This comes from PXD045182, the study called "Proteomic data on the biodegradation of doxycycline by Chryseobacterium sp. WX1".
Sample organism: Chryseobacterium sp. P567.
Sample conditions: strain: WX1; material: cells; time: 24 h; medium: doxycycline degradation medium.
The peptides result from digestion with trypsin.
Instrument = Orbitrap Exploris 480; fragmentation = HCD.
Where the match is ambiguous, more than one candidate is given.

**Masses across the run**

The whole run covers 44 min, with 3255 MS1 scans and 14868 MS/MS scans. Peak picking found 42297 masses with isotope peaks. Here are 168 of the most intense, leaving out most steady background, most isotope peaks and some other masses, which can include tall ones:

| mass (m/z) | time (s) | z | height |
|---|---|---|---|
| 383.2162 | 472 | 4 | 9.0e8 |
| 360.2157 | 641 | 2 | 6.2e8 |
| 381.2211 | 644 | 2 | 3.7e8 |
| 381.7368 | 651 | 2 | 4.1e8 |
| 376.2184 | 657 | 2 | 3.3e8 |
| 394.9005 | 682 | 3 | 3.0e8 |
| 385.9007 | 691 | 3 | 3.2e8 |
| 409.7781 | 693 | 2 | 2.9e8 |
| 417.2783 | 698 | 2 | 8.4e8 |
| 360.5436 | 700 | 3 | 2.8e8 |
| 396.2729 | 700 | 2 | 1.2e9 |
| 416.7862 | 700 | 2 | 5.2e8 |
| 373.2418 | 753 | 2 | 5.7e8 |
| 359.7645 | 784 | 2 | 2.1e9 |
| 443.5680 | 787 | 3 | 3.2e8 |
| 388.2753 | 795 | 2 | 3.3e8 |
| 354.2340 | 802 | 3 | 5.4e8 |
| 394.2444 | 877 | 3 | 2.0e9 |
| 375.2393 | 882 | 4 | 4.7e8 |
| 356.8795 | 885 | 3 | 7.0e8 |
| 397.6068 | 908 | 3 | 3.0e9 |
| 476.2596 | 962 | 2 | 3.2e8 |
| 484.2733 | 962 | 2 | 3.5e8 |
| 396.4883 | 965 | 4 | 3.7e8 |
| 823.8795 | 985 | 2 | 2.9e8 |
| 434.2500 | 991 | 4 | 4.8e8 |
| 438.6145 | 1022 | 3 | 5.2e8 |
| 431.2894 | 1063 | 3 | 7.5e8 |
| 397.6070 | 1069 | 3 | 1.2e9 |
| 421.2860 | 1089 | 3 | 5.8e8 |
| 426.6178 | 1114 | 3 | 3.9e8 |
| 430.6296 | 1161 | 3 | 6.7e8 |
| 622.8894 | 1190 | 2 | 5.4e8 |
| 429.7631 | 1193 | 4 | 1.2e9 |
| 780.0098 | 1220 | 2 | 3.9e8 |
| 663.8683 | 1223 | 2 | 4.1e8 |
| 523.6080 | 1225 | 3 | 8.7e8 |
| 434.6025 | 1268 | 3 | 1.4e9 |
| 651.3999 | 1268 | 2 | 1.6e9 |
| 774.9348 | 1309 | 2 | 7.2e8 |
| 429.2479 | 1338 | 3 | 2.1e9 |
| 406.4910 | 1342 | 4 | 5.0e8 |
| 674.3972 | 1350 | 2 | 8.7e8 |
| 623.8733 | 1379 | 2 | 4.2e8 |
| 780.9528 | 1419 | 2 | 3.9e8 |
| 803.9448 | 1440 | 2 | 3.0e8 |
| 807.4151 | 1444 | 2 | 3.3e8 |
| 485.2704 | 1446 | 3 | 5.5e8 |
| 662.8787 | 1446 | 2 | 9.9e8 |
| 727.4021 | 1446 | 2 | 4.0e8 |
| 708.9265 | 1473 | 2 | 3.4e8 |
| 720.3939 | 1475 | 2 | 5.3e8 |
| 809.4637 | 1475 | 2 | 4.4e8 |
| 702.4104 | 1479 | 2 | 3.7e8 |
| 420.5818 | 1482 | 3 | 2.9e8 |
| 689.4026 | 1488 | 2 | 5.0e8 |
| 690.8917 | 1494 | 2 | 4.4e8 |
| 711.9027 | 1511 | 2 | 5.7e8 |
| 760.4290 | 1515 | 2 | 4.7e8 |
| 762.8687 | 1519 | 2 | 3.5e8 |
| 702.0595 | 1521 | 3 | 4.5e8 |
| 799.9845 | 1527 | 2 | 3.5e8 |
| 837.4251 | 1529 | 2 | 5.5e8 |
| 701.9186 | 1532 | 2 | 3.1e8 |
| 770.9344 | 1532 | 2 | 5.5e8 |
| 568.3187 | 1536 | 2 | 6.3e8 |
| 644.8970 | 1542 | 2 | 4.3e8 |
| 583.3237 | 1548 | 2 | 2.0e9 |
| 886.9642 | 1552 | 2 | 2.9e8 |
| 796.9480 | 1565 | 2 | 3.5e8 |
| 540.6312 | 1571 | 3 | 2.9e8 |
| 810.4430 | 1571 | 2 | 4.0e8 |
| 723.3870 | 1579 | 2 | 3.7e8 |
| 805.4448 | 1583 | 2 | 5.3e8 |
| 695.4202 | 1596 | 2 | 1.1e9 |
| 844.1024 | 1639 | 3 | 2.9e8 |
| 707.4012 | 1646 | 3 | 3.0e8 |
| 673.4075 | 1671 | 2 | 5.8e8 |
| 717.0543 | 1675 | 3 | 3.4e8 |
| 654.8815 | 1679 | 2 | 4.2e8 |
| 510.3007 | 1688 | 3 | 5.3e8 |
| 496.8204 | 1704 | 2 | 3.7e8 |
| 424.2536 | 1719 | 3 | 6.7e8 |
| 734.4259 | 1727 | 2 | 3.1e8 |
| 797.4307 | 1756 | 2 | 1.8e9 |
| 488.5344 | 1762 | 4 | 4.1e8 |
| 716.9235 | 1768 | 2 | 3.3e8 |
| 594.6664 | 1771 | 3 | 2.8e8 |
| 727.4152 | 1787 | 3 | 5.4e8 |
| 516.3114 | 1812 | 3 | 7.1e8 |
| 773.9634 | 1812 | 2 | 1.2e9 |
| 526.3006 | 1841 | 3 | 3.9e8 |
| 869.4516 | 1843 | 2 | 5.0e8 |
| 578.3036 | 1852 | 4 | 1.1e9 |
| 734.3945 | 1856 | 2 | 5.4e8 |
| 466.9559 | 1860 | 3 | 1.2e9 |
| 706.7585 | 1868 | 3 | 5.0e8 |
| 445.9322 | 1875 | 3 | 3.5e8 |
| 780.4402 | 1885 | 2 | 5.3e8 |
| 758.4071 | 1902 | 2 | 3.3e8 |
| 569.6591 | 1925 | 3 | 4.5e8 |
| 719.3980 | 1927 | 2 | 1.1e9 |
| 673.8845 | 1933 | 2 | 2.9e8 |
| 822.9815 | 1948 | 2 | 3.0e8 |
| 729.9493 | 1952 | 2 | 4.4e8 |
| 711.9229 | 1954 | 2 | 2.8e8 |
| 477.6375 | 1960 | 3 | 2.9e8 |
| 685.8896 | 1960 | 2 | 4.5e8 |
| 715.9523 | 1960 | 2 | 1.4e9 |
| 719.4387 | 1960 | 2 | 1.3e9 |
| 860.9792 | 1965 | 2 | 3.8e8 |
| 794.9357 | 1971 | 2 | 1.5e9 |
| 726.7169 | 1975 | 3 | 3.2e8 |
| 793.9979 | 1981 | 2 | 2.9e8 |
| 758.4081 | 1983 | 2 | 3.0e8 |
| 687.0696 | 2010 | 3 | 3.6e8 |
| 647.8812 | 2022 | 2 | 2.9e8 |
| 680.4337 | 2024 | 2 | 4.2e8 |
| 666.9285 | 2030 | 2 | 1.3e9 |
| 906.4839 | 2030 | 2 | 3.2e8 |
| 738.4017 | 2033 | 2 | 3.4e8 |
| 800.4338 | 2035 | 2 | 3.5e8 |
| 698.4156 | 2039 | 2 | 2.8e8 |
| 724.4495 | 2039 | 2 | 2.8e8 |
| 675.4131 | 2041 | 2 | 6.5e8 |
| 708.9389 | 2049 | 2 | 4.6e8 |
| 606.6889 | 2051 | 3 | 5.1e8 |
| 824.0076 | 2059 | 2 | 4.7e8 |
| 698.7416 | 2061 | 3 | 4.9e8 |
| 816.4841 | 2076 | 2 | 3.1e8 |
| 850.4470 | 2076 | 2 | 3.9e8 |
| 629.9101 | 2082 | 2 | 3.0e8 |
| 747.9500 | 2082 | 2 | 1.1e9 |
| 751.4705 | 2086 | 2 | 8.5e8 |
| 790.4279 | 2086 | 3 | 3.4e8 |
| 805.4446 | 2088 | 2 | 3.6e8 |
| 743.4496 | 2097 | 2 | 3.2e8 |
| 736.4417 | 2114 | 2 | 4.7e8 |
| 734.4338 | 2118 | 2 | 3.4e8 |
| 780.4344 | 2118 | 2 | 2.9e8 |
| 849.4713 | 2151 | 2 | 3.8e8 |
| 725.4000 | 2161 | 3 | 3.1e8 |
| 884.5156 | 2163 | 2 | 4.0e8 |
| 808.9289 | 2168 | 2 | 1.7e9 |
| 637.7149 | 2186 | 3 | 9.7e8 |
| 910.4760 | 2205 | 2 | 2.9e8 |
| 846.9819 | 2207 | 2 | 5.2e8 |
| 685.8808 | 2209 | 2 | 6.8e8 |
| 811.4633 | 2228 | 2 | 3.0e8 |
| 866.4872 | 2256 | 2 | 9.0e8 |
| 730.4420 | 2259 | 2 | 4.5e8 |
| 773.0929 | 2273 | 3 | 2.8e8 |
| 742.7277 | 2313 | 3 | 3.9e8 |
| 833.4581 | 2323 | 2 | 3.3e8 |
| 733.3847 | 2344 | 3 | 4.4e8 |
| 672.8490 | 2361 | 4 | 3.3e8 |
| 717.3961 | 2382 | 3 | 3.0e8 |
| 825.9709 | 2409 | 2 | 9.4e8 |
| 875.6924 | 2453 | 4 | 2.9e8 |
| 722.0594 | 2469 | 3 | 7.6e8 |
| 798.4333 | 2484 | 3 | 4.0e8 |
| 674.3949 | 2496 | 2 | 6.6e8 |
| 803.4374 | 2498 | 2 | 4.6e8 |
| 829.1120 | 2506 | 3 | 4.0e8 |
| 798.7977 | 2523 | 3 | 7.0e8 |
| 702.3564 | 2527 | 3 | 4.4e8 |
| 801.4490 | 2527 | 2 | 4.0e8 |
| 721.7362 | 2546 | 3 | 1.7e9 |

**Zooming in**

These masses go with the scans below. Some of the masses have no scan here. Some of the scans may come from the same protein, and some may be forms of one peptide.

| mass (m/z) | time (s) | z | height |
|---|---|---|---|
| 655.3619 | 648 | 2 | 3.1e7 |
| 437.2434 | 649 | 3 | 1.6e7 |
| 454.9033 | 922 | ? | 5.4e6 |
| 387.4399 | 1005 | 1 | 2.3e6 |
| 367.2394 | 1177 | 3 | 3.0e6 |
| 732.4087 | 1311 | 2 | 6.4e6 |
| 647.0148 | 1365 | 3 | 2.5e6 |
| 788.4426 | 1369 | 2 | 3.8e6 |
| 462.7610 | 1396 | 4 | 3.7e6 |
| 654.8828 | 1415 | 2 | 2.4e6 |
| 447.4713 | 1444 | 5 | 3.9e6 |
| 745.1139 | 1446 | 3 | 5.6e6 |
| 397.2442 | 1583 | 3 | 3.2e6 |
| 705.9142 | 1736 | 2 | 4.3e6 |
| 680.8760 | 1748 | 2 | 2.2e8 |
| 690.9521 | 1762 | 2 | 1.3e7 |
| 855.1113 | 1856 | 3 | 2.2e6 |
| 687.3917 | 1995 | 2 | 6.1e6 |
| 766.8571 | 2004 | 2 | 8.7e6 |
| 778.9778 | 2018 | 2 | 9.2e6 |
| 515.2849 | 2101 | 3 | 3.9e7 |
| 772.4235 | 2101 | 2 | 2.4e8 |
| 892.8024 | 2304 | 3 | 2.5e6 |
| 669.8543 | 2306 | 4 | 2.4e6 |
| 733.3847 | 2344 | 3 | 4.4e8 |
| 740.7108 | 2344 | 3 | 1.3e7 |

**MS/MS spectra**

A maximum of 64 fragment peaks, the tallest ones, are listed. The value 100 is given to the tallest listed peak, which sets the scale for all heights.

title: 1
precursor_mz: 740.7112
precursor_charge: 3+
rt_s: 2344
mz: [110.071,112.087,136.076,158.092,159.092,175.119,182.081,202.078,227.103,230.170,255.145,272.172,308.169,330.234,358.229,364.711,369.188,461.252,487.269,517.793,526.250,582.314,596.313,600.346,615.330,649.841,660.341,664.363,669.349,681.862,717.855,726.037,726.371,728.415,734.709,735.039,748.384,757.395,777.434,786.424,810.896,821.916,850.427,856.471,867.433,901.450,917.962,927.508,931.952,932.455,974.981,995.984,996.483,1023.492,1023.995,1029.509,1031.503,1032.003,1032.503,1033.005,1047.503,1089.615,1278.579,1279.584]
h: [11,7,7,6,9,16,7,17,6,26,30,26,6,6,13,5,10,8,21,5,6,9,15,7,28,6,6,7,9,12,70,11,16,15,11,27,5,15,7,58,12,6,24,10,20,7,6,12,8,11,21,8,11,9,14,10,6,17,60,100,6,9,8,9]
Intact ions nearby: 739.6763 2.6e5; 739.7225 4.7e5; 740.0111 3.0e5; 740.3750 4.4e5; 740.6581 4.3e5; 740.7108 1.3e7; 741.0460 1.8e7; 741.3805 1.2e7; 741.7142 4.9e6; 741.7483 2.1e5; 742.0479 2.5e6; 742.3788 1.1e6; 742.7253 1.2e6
Sequence: (tmt)-QEQIQAIEQDWLTNPR, carrying a sodium ion in place of a proton (+21.982 Da) at an undetermined site (0.90)
Source protein: Isocitrate lyase (aceA, A0A411DK10, Chryseobacterium indologenes)
Fragment ions: 112.087 is imm. R-NH3, 158.092 is y(1)-NH3, 159.092 is imm. W, 175.119 is y(1), 230.170 is tag ion, 255.145 is y(2)-NH3, 272.172 is y(2), 330.234 is a(1), 358.229 is b(1), 369.188 is y(3)-NH3, 487.269 is b(2), 600.346 is y(5), 615.330 is b(3), 728.415 is b(4), 734.709 is precursor-H2O^3, 735.039 is precursor-NH3^3, 786.424 is y(6), 856.471 is b(5), 867.433 is y(14)^2, 901.450 is y(7), 927.508 is b(6), 931.952 is y(15)^2, 932.455 is y(15)^2 isotope, 1029.509 is y(8)

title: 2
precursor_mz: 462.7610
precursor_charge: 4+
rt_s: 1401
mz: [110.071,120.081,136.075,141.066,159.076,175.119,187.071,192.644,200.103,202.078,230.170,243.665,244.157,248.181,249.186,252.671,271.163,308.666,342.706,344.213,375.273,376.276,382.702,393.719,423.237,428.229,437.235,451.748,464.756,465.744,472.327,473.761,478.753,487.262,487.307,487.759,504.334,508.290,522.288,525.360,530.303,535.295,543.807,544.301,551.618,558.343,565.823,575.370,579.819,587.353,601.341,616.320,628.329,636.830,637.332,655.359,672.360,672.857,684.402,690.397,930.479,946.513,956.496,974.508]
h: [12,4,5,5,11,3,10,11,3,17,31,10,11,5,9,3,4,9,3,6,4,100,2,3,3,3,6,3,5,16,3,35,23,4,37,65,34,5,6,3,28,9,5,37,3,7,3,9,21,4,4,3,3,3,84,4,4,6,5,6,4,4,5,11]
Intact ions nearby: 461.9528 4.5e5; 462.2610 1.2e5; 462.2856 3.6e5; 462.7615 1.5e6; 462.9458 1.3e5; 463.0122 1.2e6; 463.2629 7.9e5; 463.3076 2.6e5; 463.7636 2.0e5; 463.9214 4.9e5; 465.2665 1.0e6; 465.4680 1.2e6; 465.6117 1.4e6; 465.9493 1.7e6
Sequence: (tmt)-DRDLGSTIADAQK(tmt) (0.99)
Source protein: Efflux RND transporter permease subunit (EU348_02275, A0A411DI43, Chryseobacterium indologenes)
Fragment ions: 159.076 is int AD-CO, 187.071 is int AD, 200.103 is int AQ, 230.170 is tag ion, 244.157 is y(2)-NH3^2, 252.671 is y(2)^2, 308.666 is b(3)^2, 376.276 is y(1), 393.719 is b(5)^2, 428.229 is b(6)-H2O^2, 437.235 is b(6)^2, 478.753 is b(7)-H2O^2, 487.307 is y(2)-NH3, 487.759 is b(7)^2, 504.334 is y(2), 535.295 is b(8)-H2O^2, 544.301 is b(8)^2, 558.343 is y(3)-NH3, 575.370 is y(3), 579.819 is b(9)^2, 616.320 is b(3), 628.329 is b(10)-H2O^2, 637.332 is b(10)^2, 672.857 is b(11)^2, 690.397 is y(4), 946.513 is a(7), 956.496 is b(7)-H2O, 974.508 is b(7)

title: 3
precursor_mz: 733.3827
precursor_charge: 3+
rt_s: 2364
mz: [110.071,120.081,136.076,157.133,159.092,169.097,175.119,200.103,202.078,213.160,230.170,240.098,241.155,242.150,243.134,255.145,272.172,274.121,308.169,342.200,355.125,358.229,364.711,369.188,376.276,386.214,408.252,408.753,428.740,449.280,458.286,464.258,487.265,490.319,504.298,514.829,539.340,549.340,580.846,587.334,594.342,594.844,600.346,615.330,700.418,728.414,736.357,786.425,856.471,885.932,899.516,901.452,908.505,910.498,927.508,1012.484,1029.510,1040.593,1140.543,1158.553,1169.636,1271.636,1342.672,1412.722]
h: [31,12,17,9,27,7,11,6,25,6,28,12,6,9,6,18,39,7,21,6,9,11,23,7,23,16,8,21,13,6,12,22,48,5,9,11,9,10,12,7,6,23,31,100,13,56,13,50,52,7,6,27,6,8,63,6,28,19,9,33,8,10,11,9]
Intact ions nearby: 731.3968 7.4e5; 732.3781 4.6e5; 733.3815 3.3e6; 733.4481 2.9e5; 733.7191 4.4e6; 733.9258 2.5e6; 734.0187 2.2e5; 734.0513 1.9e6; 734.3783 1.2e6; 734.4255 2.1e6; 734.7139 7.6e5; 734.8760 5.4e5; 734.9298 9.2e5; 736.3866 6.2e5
Against scan 1, the neutral mass is about 21.99 Da lighter. Shared peaks include that scan's b(5), b(6), y(1), y(2), y(5), y(6), y(7) and y(8).
Sequence: (tmt)-QEQIQAIEQDWLTNPR (0.99)
Source protein: Isocitrate lyase (aceA, A0A411DK10, Chryseobacterium indologenes)
Fragment ions: 159.092 is imm. W, 175.119 is y(1), 200.103 is int QA, 230.170 is tag ion, 242.150 is int QI, 243.134 is int IE, 255.145 is y(2)-NH3, 272.172 is y(2), 358.229 is b(1), 369.188 is y(3)-NH3, 386.214 is y(3), 587.334 is a(3), 600.346 is y(5), 615.330 is b(3), 700.418 is a(4), 728.414 is b(4), 786.425 is y(6), 856.471 is b(5), 899.516 is a(6), 901.452 is y(7), 927.508 is b(6), 1012.484 is y(8)-NH3, 1029.510 is y(8), 1040.593 is b(7), 1140.543 is y(9)-H2O, 1158.553 is y(9), 1169.636 is b(8), 1271.636 is y(10), 1342.672 is y(11), 1412.722 is b(10)

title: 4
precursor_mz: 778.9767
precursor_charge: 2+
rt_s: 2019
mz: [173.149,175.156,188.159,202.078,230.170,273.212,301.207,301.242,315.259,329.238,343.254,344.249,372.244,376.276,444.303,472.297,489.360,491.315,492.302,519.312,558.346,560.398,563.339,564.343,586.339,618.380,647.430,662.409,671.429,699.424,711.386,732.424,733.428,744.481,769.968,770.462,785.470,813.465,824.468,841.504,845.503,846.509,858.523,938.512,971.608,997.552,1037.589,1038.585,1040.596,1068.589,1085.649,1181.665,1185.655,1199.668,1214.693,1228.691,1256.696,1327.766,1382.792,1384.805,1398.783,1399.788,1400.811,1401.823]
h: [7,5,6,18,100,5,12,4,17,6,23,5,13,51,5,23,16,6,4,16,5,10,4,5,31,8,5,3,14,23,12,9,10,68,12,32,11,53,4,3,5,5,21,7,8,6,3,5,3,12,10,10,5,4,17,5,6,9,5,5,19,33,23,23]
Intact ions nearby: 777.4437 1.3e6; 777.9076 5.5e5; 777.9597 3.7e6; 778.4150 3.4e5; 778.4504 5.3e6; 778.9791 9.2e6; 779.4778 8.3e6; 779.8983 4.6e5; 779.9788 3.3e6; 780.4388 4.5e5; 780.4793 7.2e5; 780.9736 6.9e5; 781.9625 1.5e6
Sequence: (tmt)-IENLNPSALK(tmt) (0.99)
Source protein: Sensor protein FixL (EU348_21845, A0A411DTF9, Chryseobacterium indologenes)
Fragment ions: 230.170 is tag ion, 315.259 is a(1), 343.254 is b(1), 376.276 is y(1), 444.303 is a(2), 472.297 is b(2), 489.360 is y(2), 558.346 is a(3), 560.398 is y(3), 586.339 is b(3), 647.430 is y(4), 671.429 is a(4), 699.424 is b(4), 744.481 is y(5), 769.968 is precursor-H2O^2, 770.462 is precursor-NH3^2, 785.470 is a(5), 813.465 is b(5), 841.504 is y(6)-NH3, 858.523 is y(6), 971.608 is y(7), 997.552 is b(7), 1040.596 is a(8), 1068.589 is b(8), 1085.649 is y(8), 1181.665 is b(9), 1214.693 is y(9)

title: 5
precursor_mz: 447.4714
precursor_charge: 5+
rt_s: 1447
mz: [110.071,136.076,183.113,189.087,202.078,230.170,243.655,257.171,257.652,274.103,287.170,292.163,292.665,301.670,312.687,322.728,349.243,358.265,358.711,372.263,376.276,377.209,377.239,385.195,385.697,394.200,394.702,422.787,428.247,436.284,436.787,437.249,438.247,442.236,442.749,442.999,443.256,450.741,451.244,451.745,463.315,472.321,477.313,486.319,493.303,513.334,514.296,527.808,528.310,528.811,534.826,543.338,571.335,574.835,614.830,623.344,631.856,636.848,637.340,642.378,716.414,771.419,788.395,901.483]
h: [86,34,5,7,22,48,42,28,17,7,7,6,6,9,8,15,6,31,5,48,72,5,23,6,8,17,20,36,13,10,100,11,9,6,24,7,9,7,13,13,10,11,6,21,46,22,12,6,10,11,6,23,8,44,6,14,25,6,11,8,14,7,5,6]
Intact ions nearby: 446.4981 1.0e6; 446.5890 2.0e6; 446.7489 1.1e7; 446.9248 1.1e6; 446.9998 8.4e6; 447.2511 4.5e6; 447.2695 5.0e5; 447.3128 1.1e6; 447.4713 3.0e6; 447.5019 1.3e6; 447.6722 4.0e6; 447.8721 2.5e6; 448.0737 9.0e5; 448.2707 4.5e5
Sequence: (tmt)-K(tmt)GVEVNYIRPNEK(tmt) (0.95)
Source protein: cysteine desulfurase (EU348_16790, A0A411DQU7, Chryseobacterium indologenes)
Fragment ions: 136.076 is imm. Y, 230.170 is tag ion, 301.670 is y(3)-NH3^2, 322.728 is b(2)^2, 358.265 is y(1)-H2O, 358.711 is y(4)^2, 372.263 is b(3)^2, 376.276 is y(1), 428.247 is y(5)-NH3^2, 436.787 is b(4)^2, 477.313 is b(5)-H2O^2, 486.319 is b(5)^2, 493.303 is y(6)^2, 534.826 is b(6)-NH3^2, 543.338 is b(6)^2, 574.835 is y(7)^2, 623.344 is y(8)-NH3^2, 631.856 is y(8)^2, 716.414 is y(4)

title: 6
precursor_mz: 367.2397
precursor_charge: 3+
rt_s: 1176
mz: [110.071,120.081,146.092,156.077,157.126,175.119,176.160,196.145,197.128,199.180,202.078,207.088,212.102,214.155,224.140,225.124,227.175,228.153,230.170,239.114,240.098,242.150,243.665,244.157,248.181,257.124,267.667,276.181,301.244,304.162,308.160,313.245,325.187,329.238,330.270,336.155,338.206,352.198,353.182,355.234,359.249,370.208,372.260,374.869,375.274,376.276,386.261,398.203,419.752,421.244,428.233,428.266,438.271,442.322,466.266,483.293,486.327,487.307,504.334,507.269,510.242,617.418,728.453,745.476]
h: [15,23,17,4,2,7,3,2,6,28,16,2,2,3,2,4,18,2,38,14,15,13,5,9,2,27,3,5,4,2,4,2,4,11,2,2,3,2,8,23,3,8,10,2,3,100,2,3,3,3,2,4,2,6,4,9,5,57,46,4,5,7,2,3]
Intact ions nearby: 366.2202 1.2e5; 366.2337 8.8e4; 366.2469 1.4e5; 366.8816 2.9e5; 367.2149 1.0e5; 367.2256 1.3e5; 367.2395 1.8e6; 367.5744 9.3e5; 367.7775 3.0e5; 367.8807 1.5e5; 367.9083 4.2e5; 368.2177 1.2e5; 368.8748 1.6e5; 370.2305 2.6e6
Sequence: IIQQLQK(tmt) (0.99)
Source protein: Polyribonucleotide nucleotidyltransferase (pnp, A0A411DQJ8, Chryseobacterium indologenes)
Fragment ions: 199.180 is a(2), 214.155 is int IQ-CO, 227.175 is b(2), 230.170 is tag ion, 242.150 is int IQ, 244.157 is y(2)-NH3^2, 257.124 is int QQ, 338.206 is b(3)-NH3, 355.234 is b(3), 359.249 is y(1)-NH3, 370.208 is int IQQ, 376.276 is y(1), 466.266 is b(4)-NH3, 483.293 is b(4), 486.327 is y(2)-H2O, 487.307 is y(2)-NH3, 504.334 is y(2), 617.418 is y(3), 728.453 is y(4)-NH3, 745.476 is y(4)

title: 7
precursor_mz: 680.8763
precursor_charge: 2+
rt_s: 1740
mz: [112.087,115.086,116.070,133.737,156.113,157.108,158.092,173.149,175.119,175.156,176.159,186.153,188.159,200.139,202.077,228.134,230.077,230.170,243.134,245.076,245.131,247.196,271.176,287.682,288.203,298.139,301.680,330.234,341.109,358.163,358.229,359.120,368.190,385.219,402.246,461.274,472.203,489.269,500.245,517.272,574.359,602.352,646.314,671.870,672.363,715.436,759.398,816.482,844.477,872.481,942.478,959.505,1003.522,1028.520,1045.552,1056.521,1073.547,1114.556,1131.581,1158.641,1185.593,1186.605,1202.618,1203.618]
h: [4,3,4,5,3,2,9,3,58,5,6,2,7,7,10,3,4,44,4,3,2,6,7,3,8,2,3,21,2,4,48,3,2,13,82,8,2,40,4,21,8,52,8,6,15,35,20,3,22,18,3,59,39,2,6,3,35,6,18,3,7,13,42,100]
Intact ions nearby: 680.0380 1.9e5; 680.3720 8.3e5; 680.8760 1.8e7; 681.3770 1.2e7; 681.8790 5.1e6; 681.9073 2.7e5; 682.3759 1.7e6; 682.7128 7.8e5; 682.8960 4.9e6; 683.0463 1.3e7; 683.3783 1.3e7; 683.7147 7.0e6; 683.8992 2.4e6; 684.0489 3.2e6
Sequence: (tmt)-QMILEDNIR (0.99)
Source protein: Polyribonucleotide nucleotidyltransferase (pnp, A0A411DQJ8, Chryseobacterium indologenes)
Fragment ions: 112.087 is imm. R-NH3, 157.108 is y(1)-H2O, 158.092 is y(1)-NH3, 175.119 is y(1), 200.139 is int NI-CO, 228.134 is int NI, 230.077 is int DN, 230.170 is tag ion, 243.134 is int LE, 245.076 is int ED, 245.131 is int MI, 271.176 is y(2)-NH3, 288.203 is y(2), 330.234 is a(1), 341.109 is int EDN-H2O, 358.163 is int LED, 358.229 is b(1), 359.120 is int EDN, 385.219 is y(3)-NH3, 402.246 is y(3), 461.274 is a(2), 472.203 is int LEDN, 489.269 is b(2), 500.245 is y(4)-NH3, 517.272 is y(4), 574.359 is a(3), 602.352 is b(3), 646.314 is y(5), 671.870 is precursor-H2O^2, 672.363 is precursor-NH3^2, 715.436 is b(4), 759.398 is y(6), 816.482 is a(5), 844.477 is b(5), 872.481 is y(7), 942.478 is b(6)-NH3, 959.505 is b(6), 1003.522 is y(8), 1045.552 is a(7), 1056.521 is b(7)-NH3, 1073.547 is b(7)

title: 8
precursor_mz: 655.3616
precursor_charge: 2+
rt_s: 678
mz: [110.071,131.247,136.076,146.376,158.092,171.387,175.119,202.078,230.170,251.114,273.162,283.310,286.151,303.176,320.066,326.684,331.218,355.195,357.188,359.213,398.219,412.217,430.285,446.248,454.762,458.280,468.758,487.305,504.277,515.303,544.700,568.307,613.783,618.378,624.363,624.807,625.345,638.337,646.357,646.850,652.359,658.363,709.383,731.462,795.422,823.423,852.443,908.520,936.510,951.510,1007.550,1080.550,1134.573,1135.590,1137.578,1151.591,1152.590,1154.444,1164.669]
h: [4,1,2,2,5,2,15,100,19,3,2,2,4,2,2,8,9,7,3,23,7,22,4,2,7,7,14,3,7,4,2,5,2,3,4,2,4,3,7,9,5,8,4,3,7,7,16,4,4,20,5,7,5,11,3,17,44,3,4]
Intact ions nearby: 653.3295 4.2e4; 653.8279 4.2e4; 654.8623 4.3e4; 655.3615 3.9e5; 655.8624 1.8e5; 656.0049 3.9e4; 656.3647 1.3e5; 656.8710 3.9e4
Sequence: (tmt)-EVGHGNLAQR (0.99)
Source protein: Polyribonucleotide nucleotidyltransferase (pnp, A0A411DQJ8, Chryseobacterium indologenes)
Fragment ions: 110.071 is imm. H, 158.092 is y(1)-NH3, 175.119 is y(1), 230.170 is tag ion, 286.151 is y(2)-NH3, 303.176 is y(2), 331.218 is a(1), 355.195 is b(5)^2, 357.188 is y(3)-NH3, 359.213 is b(1), 398.219 is y(7)^2, 412.217 is b(6)^2, 430.285 is a(2), 458.280 is b(2), 468.758 is b(7)^2, 504.277 is b(8)^2, 515.303 is b(3), 568.307 is b(9)^2, 624.363 is a(4), 646.357 is precursor-H2O^2, 646.850 is precursor-NH3^2, 652.359 is b(4), 658.363 is y(6), 709.383 is b(5), 795.422 is y(7), 823.423 is b(6), 852.443 is y(8), 908.520 is a(7), 936.510 is b(7), 951.510 is y(9), 1007.550 is b(8)

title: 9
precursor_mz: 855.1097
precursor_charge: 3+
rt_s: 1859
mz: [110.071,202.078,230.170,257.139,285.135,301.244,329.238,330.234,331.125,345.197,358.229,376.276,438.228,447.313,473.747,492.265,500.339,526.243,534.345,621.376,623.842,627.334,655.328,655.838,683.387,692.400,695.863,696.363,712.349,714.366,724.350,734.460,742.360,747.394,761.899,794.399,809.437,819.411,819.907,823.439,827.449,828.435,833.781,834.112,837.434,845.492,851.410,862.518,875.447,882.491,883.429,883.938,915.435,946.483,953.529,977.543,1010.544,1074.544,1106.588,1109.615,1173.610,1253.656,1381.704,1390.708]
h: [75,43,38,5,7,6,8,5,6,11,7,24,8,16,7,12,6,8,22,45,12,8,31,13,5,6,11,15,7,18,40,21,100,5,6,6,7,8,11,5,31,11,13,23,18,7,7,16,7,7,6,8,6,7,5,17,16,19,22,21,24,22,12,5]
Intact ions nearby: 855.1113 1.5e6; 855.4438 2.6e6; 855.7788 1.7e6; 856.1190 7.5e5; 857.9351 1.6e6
Sequence: (tmt)-QM(ox)IEAGAAGVHFEDQLSSAK(tmt) (0.99)
Source protein: a variant or close relative of Isocitrate lyase (aceA, A0A411DK10, Chryseobacterium indologenes)
Fragment ions: 110.071 is imm. H, 230.170 is tag ion, 257.139 is int HF-CO, 285.135 is int HF, 330.234 is a(1), 358.229 is b(1), 376.276 is y(1), 447.313 is y(2), 534.345 is y(3), 621.376 is y(4), 627.334 is y(9)^2, 655.838 is b(11)^2, 695.863 is y(10)^2, 696.363 is y(10)^2 isotope, 734.460 is y(5), 747.394 is b(4), 833.781 is precursor-CH4SO^3, 834.112 is precursor-CH4SO^3 isotope, 845.492 is y(6)-NH3, 851.410 is b(14)^2, 862.518 is y(6), 875.447 is b(6), 882.491 is b(7)-CH4SO, 915.435 is b(15)^2, 946.483 is b(7), 953.529 is b(8)-CH4SO, 977.543 is y(7), 1010.544 is b(9)-CH4SO, 1074.544 is b(9), 1106.588 is y(8), 1109.615 is b(10)-CH4SO, 1173.610 is b(10), 1253.656 is y(9), 1390.708 is y(10)

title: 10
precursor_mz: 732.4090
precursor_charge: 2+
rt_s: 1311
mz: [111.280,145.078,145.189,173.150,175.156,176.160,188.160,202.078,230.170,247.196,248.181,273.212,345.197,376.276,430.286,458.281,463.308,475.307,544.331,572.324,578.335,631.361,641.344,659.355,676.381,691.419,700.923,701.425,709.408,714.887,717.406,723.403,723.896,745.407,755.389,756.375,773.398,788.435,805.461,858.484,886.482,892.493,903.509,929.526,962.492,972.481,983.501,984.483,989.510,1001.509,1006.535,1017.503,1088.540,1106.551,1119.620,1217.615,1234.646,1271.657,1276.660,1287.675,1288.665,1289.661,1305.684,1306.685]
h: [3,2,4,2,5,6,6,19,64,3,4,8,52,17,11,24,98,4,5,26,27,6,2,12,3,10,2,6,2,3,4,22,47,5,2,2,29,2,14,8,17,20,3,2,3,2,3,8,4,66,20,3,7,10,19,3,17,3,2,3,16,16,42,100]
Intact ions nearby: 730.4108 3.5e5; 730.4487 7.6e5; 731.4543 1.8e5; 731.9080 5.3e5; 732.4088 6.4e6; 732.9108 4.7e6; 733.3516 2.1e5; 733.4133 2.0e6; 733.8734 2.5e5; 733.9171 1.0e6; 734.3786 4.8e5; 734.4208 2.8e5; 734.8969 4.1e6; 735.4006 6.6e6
Sequence: (tmt)-DLNSNIDSK(tmt) (0.99)
Source protein: ABC transporter (AOB46_09155, A0A0N0ZW06, Chryseobacterium indologenes)
Fragment ions: 230.170 is tag ion, 345.197 is b(1), 376.276 is y(1), 430.286 is a(2), 458.281 is b(2), 463.308 is y(2), 544.331 is a(3), 572.324 is b(3), 578.335 is y(3), 631.361 is a(4), 641.344 is b(4)-H2O, 659.355 is b(4), 691.419 is y(4), 723.403 is precursor-H2O^2, 723.896 is precursor-NH3^2, 745.407 is a(5), 755.389 is b(5)-H2O, 756.375 is b(5)-NH3, 773.398 is b(5), 788.435 is y(5)-NH3, 805.461 is y(5), 858.484 is a(6), 886.482 is b(6), 892.493 is y(6), 983.501 is b(7)-H2O, 984.483 is b(7)-NH3, 989.510 is y(7)-NH3, 1001.509 is b(7), 1006.535 is y(7), 1088.540 is b(8), 1119.620 is y(8)

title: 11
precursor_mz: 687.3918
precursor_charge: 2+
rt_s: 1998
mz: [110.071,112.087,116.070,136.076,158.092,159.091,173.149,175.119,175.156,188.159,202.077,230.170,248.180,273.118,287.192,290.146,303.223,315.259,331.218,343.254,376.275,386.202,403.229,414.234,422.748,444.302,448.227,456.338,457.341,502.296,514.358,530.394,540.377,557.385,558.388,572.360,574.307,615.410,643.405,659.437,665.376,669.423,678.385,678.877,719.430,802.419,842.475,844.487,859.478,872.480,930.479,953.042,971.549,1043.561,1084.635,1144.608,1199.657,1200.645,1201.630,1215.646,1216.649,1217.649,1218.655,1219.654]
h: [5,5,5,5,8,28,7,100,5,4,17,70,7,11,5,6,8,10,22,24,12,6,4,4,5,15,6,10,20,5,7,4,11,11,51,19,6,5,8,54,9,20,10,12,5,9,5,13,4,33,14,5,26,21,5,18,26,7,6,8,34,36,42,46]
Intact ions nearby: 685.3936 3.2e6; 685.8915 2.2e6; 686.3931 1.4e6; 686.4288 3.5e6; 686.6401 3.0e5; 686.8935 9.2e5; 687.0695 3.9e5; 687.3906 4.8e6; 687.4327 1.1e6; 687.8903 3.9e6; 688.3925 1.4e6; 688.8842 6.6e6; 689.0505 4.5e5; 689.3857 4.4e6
Sequence: (tmt)-TLQNWVIDR (0.99)
Source protein: Efflux RND transporter permease subunit (EU348_02275, A0A411DI43, Chryseobacterium indologenes)
Fragment ions: 112.087 is imm. R-NH3, 158.092 is y(1)-NH3, 159.091 is imm. W, 175.119 is y(1), 230.170 is tag ion, 273.118 is y(2)-NH3, 290.146 is y(2), 303.223 is a(1), 331.218 is b(1), 386.202 is y(3)-NH3, 403.229 is y(3), 444.302 is b(2), 502.296 is y(4), 572.360 is b(3), 678.385 is precursor-H2O^2, 678.877 is precursor-NH3^2, 802.419 is y(6), 844.487 is a(5), 872.480 is b(5), 930.479 is y(7), 971.549 is b(6), 1043.561 is y(8), 1084.635 is b(7), 1199.657 is b(8)

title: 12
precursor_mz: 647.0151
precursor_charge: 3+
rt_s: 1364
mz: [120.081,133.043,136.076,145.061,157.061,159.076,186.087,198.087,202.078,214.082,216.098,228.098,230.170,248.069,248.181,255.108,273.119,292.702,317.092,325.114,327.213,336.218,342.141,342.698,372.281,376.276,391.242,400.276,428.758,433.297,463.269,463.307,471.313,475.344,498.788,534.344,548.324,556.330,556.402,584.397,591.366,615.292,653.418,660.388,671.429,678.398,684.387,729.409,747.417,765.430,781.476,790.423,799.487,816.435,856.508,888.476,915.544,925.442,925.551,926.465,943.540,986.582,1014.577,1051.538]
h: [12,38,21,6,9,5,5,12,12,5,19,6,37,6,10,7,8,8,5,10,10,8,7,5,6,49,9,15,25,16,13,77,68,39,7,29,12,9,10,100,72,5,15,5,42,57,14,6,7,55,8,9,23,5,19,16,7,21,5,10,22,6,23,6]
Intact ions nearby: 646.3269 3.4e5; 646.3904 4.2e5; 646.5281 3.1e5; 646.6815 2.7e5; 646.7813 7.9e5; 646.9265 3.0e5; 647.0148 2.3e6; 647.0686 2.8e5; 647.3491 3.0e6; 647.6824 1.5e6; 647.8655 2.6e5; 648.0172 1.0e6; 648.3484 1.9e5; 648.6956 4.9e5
Sequence: (tmt)-GIAISQGSAC(cam)SSGASK(tmt) (0.99)
Source protein: cysteine desulfurase (EU348_16790, A0A411DQU7, Chryseobacterium indologenes)
Fragment ions: 133.043 is imm. C(cam), 145.061 is int GS, 159.076 is int SA, 186.087 is int QG, 198.087 is int SQ-H2O, 216.098 is int SQ, 230.170 is tag ion, 248.069 is int C(cam)S, 255.108 is int SQG-H2O, 273.119 is int SQG, 372.281 is a(2), 376.276 is y(1), 400.276 is b(2), 463.307 is y(2), 471.313 is b(3), 534.344 is y(3), 556.402 is a(4), 584.397 is b(4), 591.366 is y(4), 653.418 is b(5)-H2O, 660.388 is y(5)-H2O, 671.429 is b(5), 678.398 is y(5), 747.417 is y(6)-H2O, 765.430 is y(6), 781.476 is b(6)-H2O, 799.487 is b(6), 856.508 is b(7), 915.544 is a(8), 943.540 is b(8), 986.582 is a(9), 1014.577 is b(9)

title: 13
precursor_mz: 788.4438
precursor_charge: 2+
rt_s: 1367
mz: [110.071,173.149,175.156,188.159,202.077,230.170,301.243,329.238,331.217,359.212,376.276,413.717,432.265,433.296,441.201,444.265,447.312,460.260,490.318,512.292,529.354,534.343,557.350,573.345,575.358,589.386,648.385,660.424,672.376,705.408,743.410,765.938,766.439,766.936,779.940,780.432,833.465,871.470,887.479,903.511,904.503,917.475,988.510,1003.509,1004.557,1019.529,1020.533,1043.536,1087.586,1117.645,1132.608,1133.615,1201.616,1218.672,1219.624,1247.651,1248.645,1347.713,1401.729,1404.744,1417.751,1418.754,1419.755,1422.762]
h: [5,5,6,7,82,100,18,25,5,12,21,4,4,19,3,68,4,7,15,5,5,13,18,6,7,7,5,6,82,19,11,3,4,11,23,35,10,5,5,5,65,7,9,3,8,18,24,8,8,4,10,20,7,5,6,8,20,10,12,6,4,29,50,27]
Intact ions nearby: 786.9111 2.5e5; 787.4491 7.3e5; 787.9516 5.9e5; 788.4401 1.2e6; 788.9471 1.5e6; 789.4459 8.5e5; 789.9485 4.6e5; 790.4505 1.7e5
Sequence: (tmt)-VDLN(deam)AQGNTGK(tmt) (0.99)
Source protein: DUF3857 domain-containing protein (EU348_06140, A0A411DK98, Chryseobacterium indologenes)
Fragment ions: 230.170 is tag ion, 301.243 is a(1), 329.238 is b(1), 376.276 is y(1), 433.296 is y(2), 444.265 is b(2), 529.354 is a(3), 534.343 is y(3), 557.350 is b(3), 648.385 is y(4), 672.376 is b(4), 705.408 is y(5), 743.410 is b(5), 833.465 is y(6), 871.470 is b(6), 887.479 is y(7)-NH3, 904.503 is y(7), 1019.529 is y(8), 1132.608 is y(9), 1247.651 is y(10)

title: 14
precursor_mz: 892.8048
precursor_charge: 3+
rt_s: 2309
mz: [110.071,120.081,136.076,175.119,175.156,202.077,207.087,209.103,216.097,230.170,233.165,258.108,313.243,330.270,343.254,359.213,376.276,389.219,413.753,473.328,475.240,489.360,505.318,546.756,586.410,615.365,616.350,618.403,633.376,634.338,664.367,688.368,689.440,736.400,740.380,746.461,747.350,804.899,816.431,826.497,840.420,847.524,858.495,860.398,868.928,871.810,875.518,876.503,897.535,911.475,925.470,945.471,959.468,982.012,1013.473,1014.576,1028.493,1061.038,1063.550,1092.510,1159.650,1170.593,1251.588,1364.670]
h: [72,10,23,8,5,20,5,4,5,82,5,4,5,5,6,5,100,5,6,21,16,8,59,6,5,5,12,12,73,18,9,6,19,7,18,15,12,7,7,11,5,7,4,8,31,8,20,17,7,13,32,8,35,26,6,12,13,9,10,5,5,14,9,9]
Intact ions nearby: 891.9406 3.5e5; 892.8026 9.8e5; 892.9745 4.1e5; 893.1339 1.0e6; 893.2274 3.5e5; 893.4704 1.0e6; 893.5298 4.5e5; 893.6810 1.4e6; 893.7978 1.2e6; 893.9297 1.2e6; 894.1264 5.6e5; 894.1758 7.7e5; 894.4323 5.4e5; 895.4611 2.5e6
Sequence: (tmt)-EISEQEM(ox)LEAINFAHAEIK(tmt) (0.99)
Source protein: a variant or close relative of Polyribonucleotide nucleotidyltransferase (pnp, A0A411DQJ8, Chryseobacterium indologenes)
Fragment ions: 110.071 is imm. H, 120.081 is imm. F, 230.170 is tag ion, 359.213 is b(1), 376.276 is y(1), 413.753 is y(5)^2, 489.360 is y(2), 618.403 is y(3), 688.368 is b(4), 689.440 is y(4), 816.431 is b(5), 826.497 is y(5), 897.535 is y(6), 945.471 is b(6), 1092.510 is b(7)

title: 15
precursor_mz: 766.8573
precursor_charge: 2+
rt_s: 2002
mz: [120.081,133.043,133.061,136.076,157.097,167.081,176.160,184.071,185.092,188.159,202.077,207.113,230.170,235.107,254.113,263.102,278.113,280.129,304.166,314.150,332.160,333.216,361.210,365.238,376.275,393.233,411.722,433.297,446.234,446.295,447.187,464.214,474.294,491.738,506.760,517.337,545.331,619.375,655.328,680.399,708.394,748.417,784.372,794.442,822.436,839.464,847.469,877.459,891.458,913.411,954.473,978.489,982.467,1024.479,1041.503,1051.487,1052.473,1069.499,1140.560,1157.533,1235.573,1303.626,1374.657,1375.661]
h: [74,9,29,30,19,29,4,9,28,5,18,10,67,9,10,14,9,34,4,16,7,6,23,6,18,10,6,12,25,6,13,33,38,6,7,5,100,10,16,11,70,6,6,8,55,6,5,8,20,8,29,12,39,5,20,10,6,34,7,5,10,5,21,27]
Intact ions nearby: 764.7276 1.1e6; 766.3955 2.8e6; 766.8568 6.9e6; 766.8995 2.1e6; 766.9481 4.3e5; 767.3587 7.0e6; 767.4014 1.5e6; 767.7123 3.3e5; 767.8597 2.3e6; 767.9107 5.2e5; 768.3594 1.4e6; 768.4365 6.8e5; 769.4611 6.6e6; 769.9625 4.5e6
Sequence: (tmt)-MLAYNC(cam)SPSFN (0.99)
Source protein: Isocitrate lyase (aceA, A0A411DK10, Chryseobacterium indologenes)
Fragment ions: 120.081 is imm. F, 133.043 is imm. C(cam), 133.061 is y(1), 136.076 is imm. Y, 157.097 is int SP-CO, 167.081 is int SP-H2O, 185.092 is int SP, 207.113 is int AY-CO, 230.170 is tag ion, 235.107 is int AY, 263.102 is y(2)-NH3, 278.113 is int YN, 280.129 is y(2), 314.150 is int PSF-H2O, 332.160 is int PSF, 333.216 is a(1), 361.210 is b(1), 446.295 is a(2), 447.187 is y(4)-NH3, 464.214 is y(4), 474.294 is b(2), 517.337 is a(3), 545.331 is b(3), 680.399 is a(4), 708.394 is b(4), 794.442 is a(5), 822.436 is b(5), 954.473 is a(6), 982.467 is b(6), 1041.503 is a(7), 1051.487 is b(7)-H2O, 1052.473 is b(7)-NH3, 1069.499 is b(7), 1235.573 is b(9)-H2O

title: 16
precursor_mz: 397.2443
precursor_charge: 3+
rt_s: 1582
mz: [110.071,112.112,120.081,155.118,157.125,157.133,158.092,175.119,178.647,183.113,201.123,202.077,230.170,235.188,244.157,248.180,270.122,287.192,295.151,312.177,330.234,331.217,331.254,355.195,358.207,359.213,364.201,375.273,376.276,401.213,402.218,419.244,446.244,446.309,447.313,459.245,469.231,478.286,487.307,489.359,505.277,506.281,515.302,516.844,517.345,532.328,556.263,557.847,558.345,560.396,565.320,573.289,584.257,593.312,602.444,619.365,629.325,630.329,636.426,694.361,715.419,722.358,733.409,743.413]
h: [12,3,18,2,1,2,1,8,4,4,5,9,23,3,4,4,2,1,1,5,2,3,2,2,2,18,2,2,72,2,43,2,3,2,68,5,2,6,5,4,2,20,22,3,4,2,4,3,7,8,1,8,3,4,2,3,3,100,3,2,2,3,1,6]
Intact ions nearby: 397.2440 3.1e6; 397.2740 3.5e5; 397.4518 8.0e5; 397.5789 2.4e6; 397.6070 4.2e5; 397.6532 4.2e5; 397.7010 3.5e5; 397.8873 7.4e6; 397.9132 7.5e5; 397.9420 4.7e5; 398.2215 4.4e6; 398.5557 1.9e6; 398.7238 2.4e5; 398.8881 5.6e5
Sequence: (tmt)-GDIDLAK(tmt) (0.90)
Source protein: cysteine desulfurase (EU348_16790, A0A411DQU7, Chryseobacterium indologenes)
Fragment ions: 230.170 is tag ion, 287.192 is b(1), 376.276 is y(1), 402.218 is b(2), 447.313 is y(2), 487.307 is a(3), 515.302 is b(3), 560.396 is y(3), 630.329 is b(4), 715.419 is a(5), 743.413 is b(5)

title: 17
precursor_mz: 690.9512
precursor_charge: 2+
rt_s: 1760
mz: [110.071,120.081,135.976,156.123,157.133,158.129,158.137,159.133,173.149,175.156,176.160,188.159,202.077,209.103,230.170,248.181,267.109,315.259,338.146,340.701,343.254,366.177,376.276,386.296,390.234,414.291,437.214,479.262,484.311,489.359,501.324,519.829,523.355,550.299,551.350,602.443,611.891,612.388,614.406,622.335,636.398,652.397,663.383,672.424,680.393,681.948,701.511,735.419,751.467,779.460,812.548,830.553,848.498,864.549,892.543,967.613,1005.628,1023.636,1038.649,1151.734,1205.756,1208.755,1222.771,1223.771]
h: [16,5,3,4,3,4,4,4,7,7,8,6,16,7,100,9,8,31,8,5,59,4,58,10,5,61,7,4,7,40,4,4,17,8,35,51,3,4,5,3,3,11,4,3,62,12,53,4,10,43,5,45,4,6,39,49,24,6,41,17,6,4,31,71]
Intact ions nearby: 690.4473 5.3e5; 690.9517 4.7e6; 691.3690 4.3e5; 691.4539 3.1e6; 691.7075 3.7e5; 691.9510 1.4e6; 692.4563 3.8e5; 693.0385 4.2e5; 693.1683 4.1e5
Sequence: (tmt)-LAHEVLLK(tmt) (0.99)
Source protein: Efflux RND transporter permease subunit (EU348_02275, A0A411DI43, Chryseobacterium indologenes)
Fragment ions: 110.071 is imm. H, 209.103 is int AH, 230.170 is tag ion, 267.109 is int HE, 315.259 is a(1), 338.146 is int AHE, 340.701 is b(4)^2, 343.254 is b(1), 366.177 is int HEV, 376.276 is y(1), 386.296 is a(2), 390.234 is b(5)^2, 414.291 is b(2), 437.214 is int AHEV, 479.262 is int HEVL, 484.311 is y(6)^2, 489.359 is y(2), 519.829 is y(7)^2, 523.355 is a(3), 551.350 is b(3), 602.443 is y(3), 652.397 is a(4), 680.393 is b(4), 681.948 is precursor-H2O^2, 701.511 is y(4), 751.467 is a(5), 779.460 is b(5), 812.548 is y(5)-H2O, 830.553 is y(5), 864.549 is a(6), 892.543 is b(6), 967.613 is y(6), 1005.628 is b(7), 1038.649 is y(7)

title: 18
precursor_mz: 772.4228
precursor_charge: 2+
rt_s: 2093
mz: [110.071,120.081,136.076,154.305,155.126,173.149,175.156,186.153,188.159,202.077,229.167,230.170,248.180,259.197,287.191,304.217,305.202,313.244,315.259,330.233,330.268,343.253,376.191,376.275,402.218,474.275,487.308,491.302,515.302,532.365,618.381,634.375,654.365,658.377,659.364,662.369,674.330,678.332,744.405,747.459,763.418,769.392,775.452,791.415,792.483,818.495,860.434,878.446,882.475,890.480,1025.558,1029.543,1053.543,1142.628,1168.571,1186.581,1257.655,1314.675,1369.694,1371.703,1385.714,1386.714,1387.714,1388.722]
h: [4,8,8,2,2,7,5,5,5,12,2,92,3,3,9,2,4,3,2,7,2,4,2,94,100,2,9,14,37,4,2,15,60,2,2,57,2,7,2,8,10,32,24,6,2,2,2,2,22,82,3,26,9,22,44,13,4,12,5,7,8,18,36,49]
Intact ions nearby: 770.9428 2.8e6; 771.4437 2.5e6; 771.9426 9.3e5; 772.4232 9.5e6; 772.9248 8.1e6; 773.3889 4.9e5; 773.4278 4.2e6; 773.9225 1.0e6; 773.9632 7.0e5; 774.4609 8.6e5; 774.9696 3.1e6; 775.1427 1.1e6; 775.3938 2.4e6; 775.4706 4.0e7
Sequence: (tmt)-GDIFIDYDK(tmt) (0.99)
Source protein: Uncharacterized protein (EU348_11330, A0A411DTV8, Chryseobacterium indologenes)
Fragment ions: 120.081 is imm. F, 136.076 is imm. Y, 230.170 is tag ion, 259.197 is a(1), 287.191 is b(1), 376.191 is y(4)-H2O^2, 376.275 is y(1), 402.218 is b(2), 474.275 is y(2)-NH3, 487.308 is a(3), 491.302 is y(2), 515.302 is b(3), 634.375 is a(4), 654.365 is y(3), 662.369 is b(4), 747.459 is a(5), 763.418 is precursor-H2O^2, 769.392 is y(4), 775.452 is b(5), 882.475 is y(5), 890.480 is b(6), 1029.543 is y(6), 1053.543 is b(7), 1142.628 is y(7), 1168.571 is b(8), 1257.655 is y(8)

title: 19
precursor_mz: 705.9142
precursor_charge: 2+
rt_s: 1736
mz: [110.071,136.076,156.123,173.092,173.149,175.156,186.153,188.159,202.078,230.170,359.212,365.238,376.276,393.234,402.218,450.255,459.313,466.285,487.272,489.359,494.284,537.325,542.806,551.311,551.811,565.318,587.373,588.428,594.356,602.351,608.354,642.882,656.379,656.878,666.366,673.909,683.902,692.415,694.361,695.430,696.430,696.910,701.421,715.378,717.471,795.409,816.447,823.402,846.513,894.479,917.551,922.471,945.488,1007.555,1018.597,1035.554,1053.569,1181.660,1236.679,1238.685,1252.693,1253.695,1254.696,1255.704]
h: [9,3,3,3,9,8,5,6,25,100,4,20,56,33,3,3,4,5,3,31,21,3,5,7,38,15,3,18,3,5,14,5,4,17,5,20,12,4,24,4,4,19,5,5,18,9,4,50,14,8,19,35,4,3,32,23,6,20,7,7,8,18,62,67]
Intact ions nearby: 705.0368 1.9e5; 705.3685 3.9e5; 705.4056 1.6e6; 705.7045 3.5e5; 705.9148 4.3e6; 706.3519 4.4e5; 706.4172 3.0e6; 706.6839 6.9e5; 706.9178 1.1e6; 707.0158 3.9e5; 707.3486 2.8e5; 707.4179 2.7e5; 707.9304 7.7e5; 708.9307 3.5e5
Sequence: (tmt)-YTAEEVLK(tmt) (0.99)
Source protein: Isocitrate lyase (aceA, A0A411DK10, Chryseobacterium indologenes)
Fragment ions: 136.076 is imm. Y, 173.092 is int TA, 230.170 is tag ion, 365.238 is a(1), 376.276 is y(1), 393.234 is b(1), 466.285 is a(2), 489.359 is y(2), 494.284 is b(2), 537.325 is a(3), 565.318 is b(3), 588.428 is y(3), 666.366 is a(4), 694.361 is b(4), 696.910 is precursor-H2O^2, 717.471 is y(4), 795.409 is a(5), 823.402 is b(5), 846.513 is y(5), 894.479 is a(6), 917.551 is y(6), 922.471 is b(6), 1007.555 is a(7), 1018.597 is y(7), 1035.554 is b(7)

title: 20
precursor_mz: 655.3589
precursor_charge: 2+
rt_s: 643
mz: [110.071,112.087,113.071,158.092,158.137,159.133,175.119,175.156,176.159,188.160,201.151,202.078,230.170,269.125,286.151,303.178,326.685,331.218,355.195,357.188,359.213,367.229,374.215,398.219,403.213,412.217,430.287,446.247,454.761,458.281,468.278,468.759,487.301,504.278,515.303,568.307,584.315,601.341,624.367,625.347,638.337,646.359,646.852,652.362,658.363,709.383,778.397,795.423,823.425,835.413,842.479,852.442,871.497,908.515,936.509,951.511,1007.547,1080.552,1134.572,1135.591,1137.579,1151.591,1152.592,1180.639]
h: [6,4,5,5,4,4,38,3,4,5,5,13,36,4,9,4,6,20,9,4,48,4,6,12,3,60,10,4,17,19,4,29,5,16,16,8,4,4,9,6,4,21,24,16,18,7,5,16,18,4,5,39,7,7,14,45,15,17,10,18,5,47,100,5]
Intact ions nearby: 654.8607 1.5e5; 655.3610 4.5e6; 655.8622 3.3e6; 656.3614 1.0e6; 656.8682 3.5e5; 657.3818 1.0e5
Same precursor as scan 8. The peaks in common include that scan's b(9)^2, y(1), y(2), y(6), y(7), y(7)^2, y(8) and y(9).
Sequence: (tmt)-EVGHGNLAQR (0.99)
Source protein: Polyribonucleotide nucleotidyltransferase (pnp, A0A411DQJ8, Chryseobacterium indologenes)
Fragment ions: 110.071 is imm. H, 112.087 is imm. R-NH3, 158.092 is y(1)-NH3, 175.119 is y(1), 230.170 is tag ion, 286.151 is y(2)-NH3, 303.178 is y(2), 331.218 is a(1), 355.195 is b(5)^2, 357.188 is y(3)-NH3, 359.213 is b(1), 374.215 is y(3), 398.219 is y(7)^2, 403.213 is b(6)-H2O^2, 412.217 is b(6)^2, 430.287 is a(2), 458.281 is b(2), 468.759 is b(7)^2, 487.301 is y(4), 504.278 is b(8)^2, 515.303 is b(3), 568.307 is b(9)^2, 584.315 is y(5)-NH3, 601.341 is y(5), 624.367 is a(4), 646.359 is precursor-H2O^2, 646.852 is precursor-NH3^2, 652.362 is b(4), 658.363 is y(6), 709.383 is b(5), 778.397 is y(7)-NH3, 795.423 is y(7), 823.425 is b(6), 835.413 is y(8)-NH3, 852.442 is y(8), 908.515 is a(7), 936.509 is b(7), 951.511 is y(9), 1007.547 is b(8)

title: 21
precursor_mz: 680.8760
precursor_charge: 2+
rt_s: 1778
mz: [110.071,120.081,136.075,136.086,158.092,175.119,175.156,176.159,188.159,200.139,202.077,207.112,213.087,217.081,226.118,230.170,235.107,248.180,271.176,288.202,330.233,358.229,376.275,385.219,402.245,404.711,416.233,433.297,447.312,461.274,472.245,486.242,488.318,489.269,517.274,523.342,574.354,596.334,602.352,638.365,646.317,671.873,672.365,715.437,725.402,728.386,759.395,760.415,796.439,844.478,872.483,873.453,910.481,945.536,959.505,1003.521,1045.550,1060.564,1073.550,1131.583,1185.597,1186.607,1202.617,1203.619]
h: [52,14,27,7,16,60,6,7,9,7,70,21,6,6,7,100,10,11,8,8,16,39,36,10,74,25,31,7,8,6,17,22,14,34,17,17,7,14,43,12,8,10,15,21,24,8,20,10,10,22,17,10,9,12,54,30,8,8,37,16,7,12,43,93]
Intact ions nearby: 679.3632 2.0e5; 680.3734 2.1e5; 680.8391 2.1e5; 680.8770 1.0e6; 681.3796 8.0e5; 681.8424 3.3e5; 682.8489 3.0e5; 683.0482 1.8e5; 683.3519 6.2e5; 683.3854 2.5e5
The same precursor as scan 7. Recurring here: that scan's y(1), y(2), y(3), y(4), y(5), y(6), y(7) and y(8).
Sequence: (tmt)-QMILEDNIR (0.99)
Source protein: Polyribonucleotide nucleotidyltransferase (pnp, A0A411DQJ8, Chryseobacterium indologenes)
Fragment ions: 158.092 is y(1)-NH3, 175.119 is y(1), 230.170 is tag ion, 271.176 is y(2)-NH3, 288.202 is y(2), 330.233 is a(1), 358.229 is b(1), 385.219 is y(3)-NH3, 402.245 is y(3), 461.274 is a(2), 472.245 is b(2)-NH3, 489.269 is b(2), 517.274 is y(4), 574.354 is a(3), 602.352 is b(3), 646.317 is y(5), 671.873 is precursor-H2O^2, 672.365 is precursor-NH3^2, 715.437 is b(4), 759.395 is y(6), 844.478 is b(5), 872.483 is y(7), 959.505 is b(6), 1003.521 is y(8), 1045.550 is a(7), 1073.550 is b(7)

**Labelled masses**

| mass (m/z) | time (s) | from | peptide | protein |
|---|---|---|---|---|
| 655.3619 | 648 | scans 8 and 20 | (tmt)-EVGHGNLAQR | pnp |
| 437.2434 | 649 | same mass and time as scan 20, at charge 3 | (tmt)-EVGHGNLAQR | pnp |
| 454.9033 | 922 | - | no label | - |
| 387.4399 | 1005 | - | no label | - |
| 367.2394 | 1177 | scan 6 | IIQQLQK(tmt) | pnp |
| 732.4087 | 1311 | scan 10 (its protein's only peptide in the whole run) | (tmt)-DLNSNIDSK(tmt) | ABC transporter (A0A0N0ZW06) (rests on one peptide) |
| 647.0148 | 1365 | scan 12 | (tmt)-GIAISQGSAC(cam)SSGASK(tmt) | cysteine desulfurase (A0A411DQU7) |
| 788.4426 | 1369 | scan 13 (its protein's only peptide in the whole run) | (tmt)-VDLN(deam)AQGNTGK(tmt) | DUF3857 domain-containing protein (A0A411DK98) (rests on one peptide) |
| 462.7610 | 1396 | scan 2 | (tmt)-DRDLGSTIADAQK(tmt) | Efflux RND transporter permease subunit (A0A411DI43) |
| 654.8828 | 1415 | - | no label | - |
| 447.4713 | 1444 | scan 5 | (tmt)-K(tmt)GVEVNYIRPNEK(tmt) | cysteine desulfurase (A0A411DQU7) |
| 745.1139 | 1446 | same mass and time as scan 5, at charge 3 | (tmt)-K(tmt)GVEVNYIRPNEK(tmt) | cysteine desulfurase (A0A411DQU7) |
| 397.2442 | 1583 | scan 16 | (tmt)-GDIDLAK(tmt) | cysteine desulfurase (A0A411DQU7) |
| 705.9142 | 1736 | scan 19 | (tmt)-YTAEEVLK(tmt) | aceA |
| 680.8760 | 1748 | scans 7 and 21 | (tmt)-QMILEDNIR | pnp |
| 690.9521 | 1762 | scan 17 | (tmt)-LAHEVLLK(tmt) | Efflux RND transporter permease subunit (A0A411DI43) |
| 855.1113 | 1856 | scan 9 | (tmt)-QM(ox)IEAGAAGVHFEDQLSSAK(tmt) | a variant or close relative of aceA |
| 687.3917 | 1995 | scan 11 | (tmt)-TLQNWVIDR | Efflux RND transporter permease subunit (A0A411DI43) |
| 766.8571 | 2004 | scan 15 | (tmt)-MLAYNC(cam)SPSFN | aceA |
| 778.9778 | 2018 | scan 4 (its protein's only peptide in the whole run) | (tmt)-IENLNPSALK(tmt) | Sensor protein FixL (A0A411DTF9) (rests on one peptide) |
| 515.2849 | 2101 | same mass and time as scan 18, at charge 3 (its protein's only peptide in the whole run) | (tmt)-GDIFIDYDK(tmt) | Uncharacterized protein (A0A411DTV8) (rests on one peptide) |
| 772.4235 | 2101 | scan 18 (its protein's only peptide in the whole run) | (tmt)-GDIFIDYDK(tmt) | Uncharacterized protein (A0A411DTV8) (rests on one peptide) |
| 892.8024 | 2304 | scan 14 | (tmt)-EISEQEM(ox)LEAINFAHAEIK(tmt) | a variant or close relative of pnp |
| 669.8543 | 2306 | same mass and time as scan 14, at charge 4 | (tmt)-EISEQEM(ox)LEAINFAHAEIK(tmt) | a variant or close relative of pnp |
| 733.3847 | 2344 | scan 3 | (tmt)-QEQIQAIEQDWLTNPR | aceA |
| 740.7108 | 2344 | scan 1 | (tmt)-QEQIQAIEQDWLTNPR with a sodium ion in place of a proton (+21.982 Da) (unlocalised) | aceA |

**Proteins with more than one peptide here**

- Scans 1, 3, 9, 15 and 19: 4 peptides of Isocitrate lyase (aceA, A0A411DK10, Chryseobacterium indologenes) or of its close relatives.
- Scans 2, 11 and 17: 3 peptides of Efflux RND transporter permease subunit (EU348_02275, A0A411DI43, Chryseobacterium indologenes). These scans cover residues 157-165, 693-700 and 827-839 of its 1032 residues.
- Scans 5, 12 and 16: 3 peptides of cysteine desulfurase (EU348_16790, A0A411DQU7, Chryseobacterium indologenes). These scans cover residues 112-131 and 319-334 of its 391 residues.
- Scans 6, 7, 8, 14, 20 and 21: 4 peptides of Polyribonucleotide nucleotidyltransferase (pnp, A0A411DQJ8, Chryseobacterium indologenes) or of its close relatives.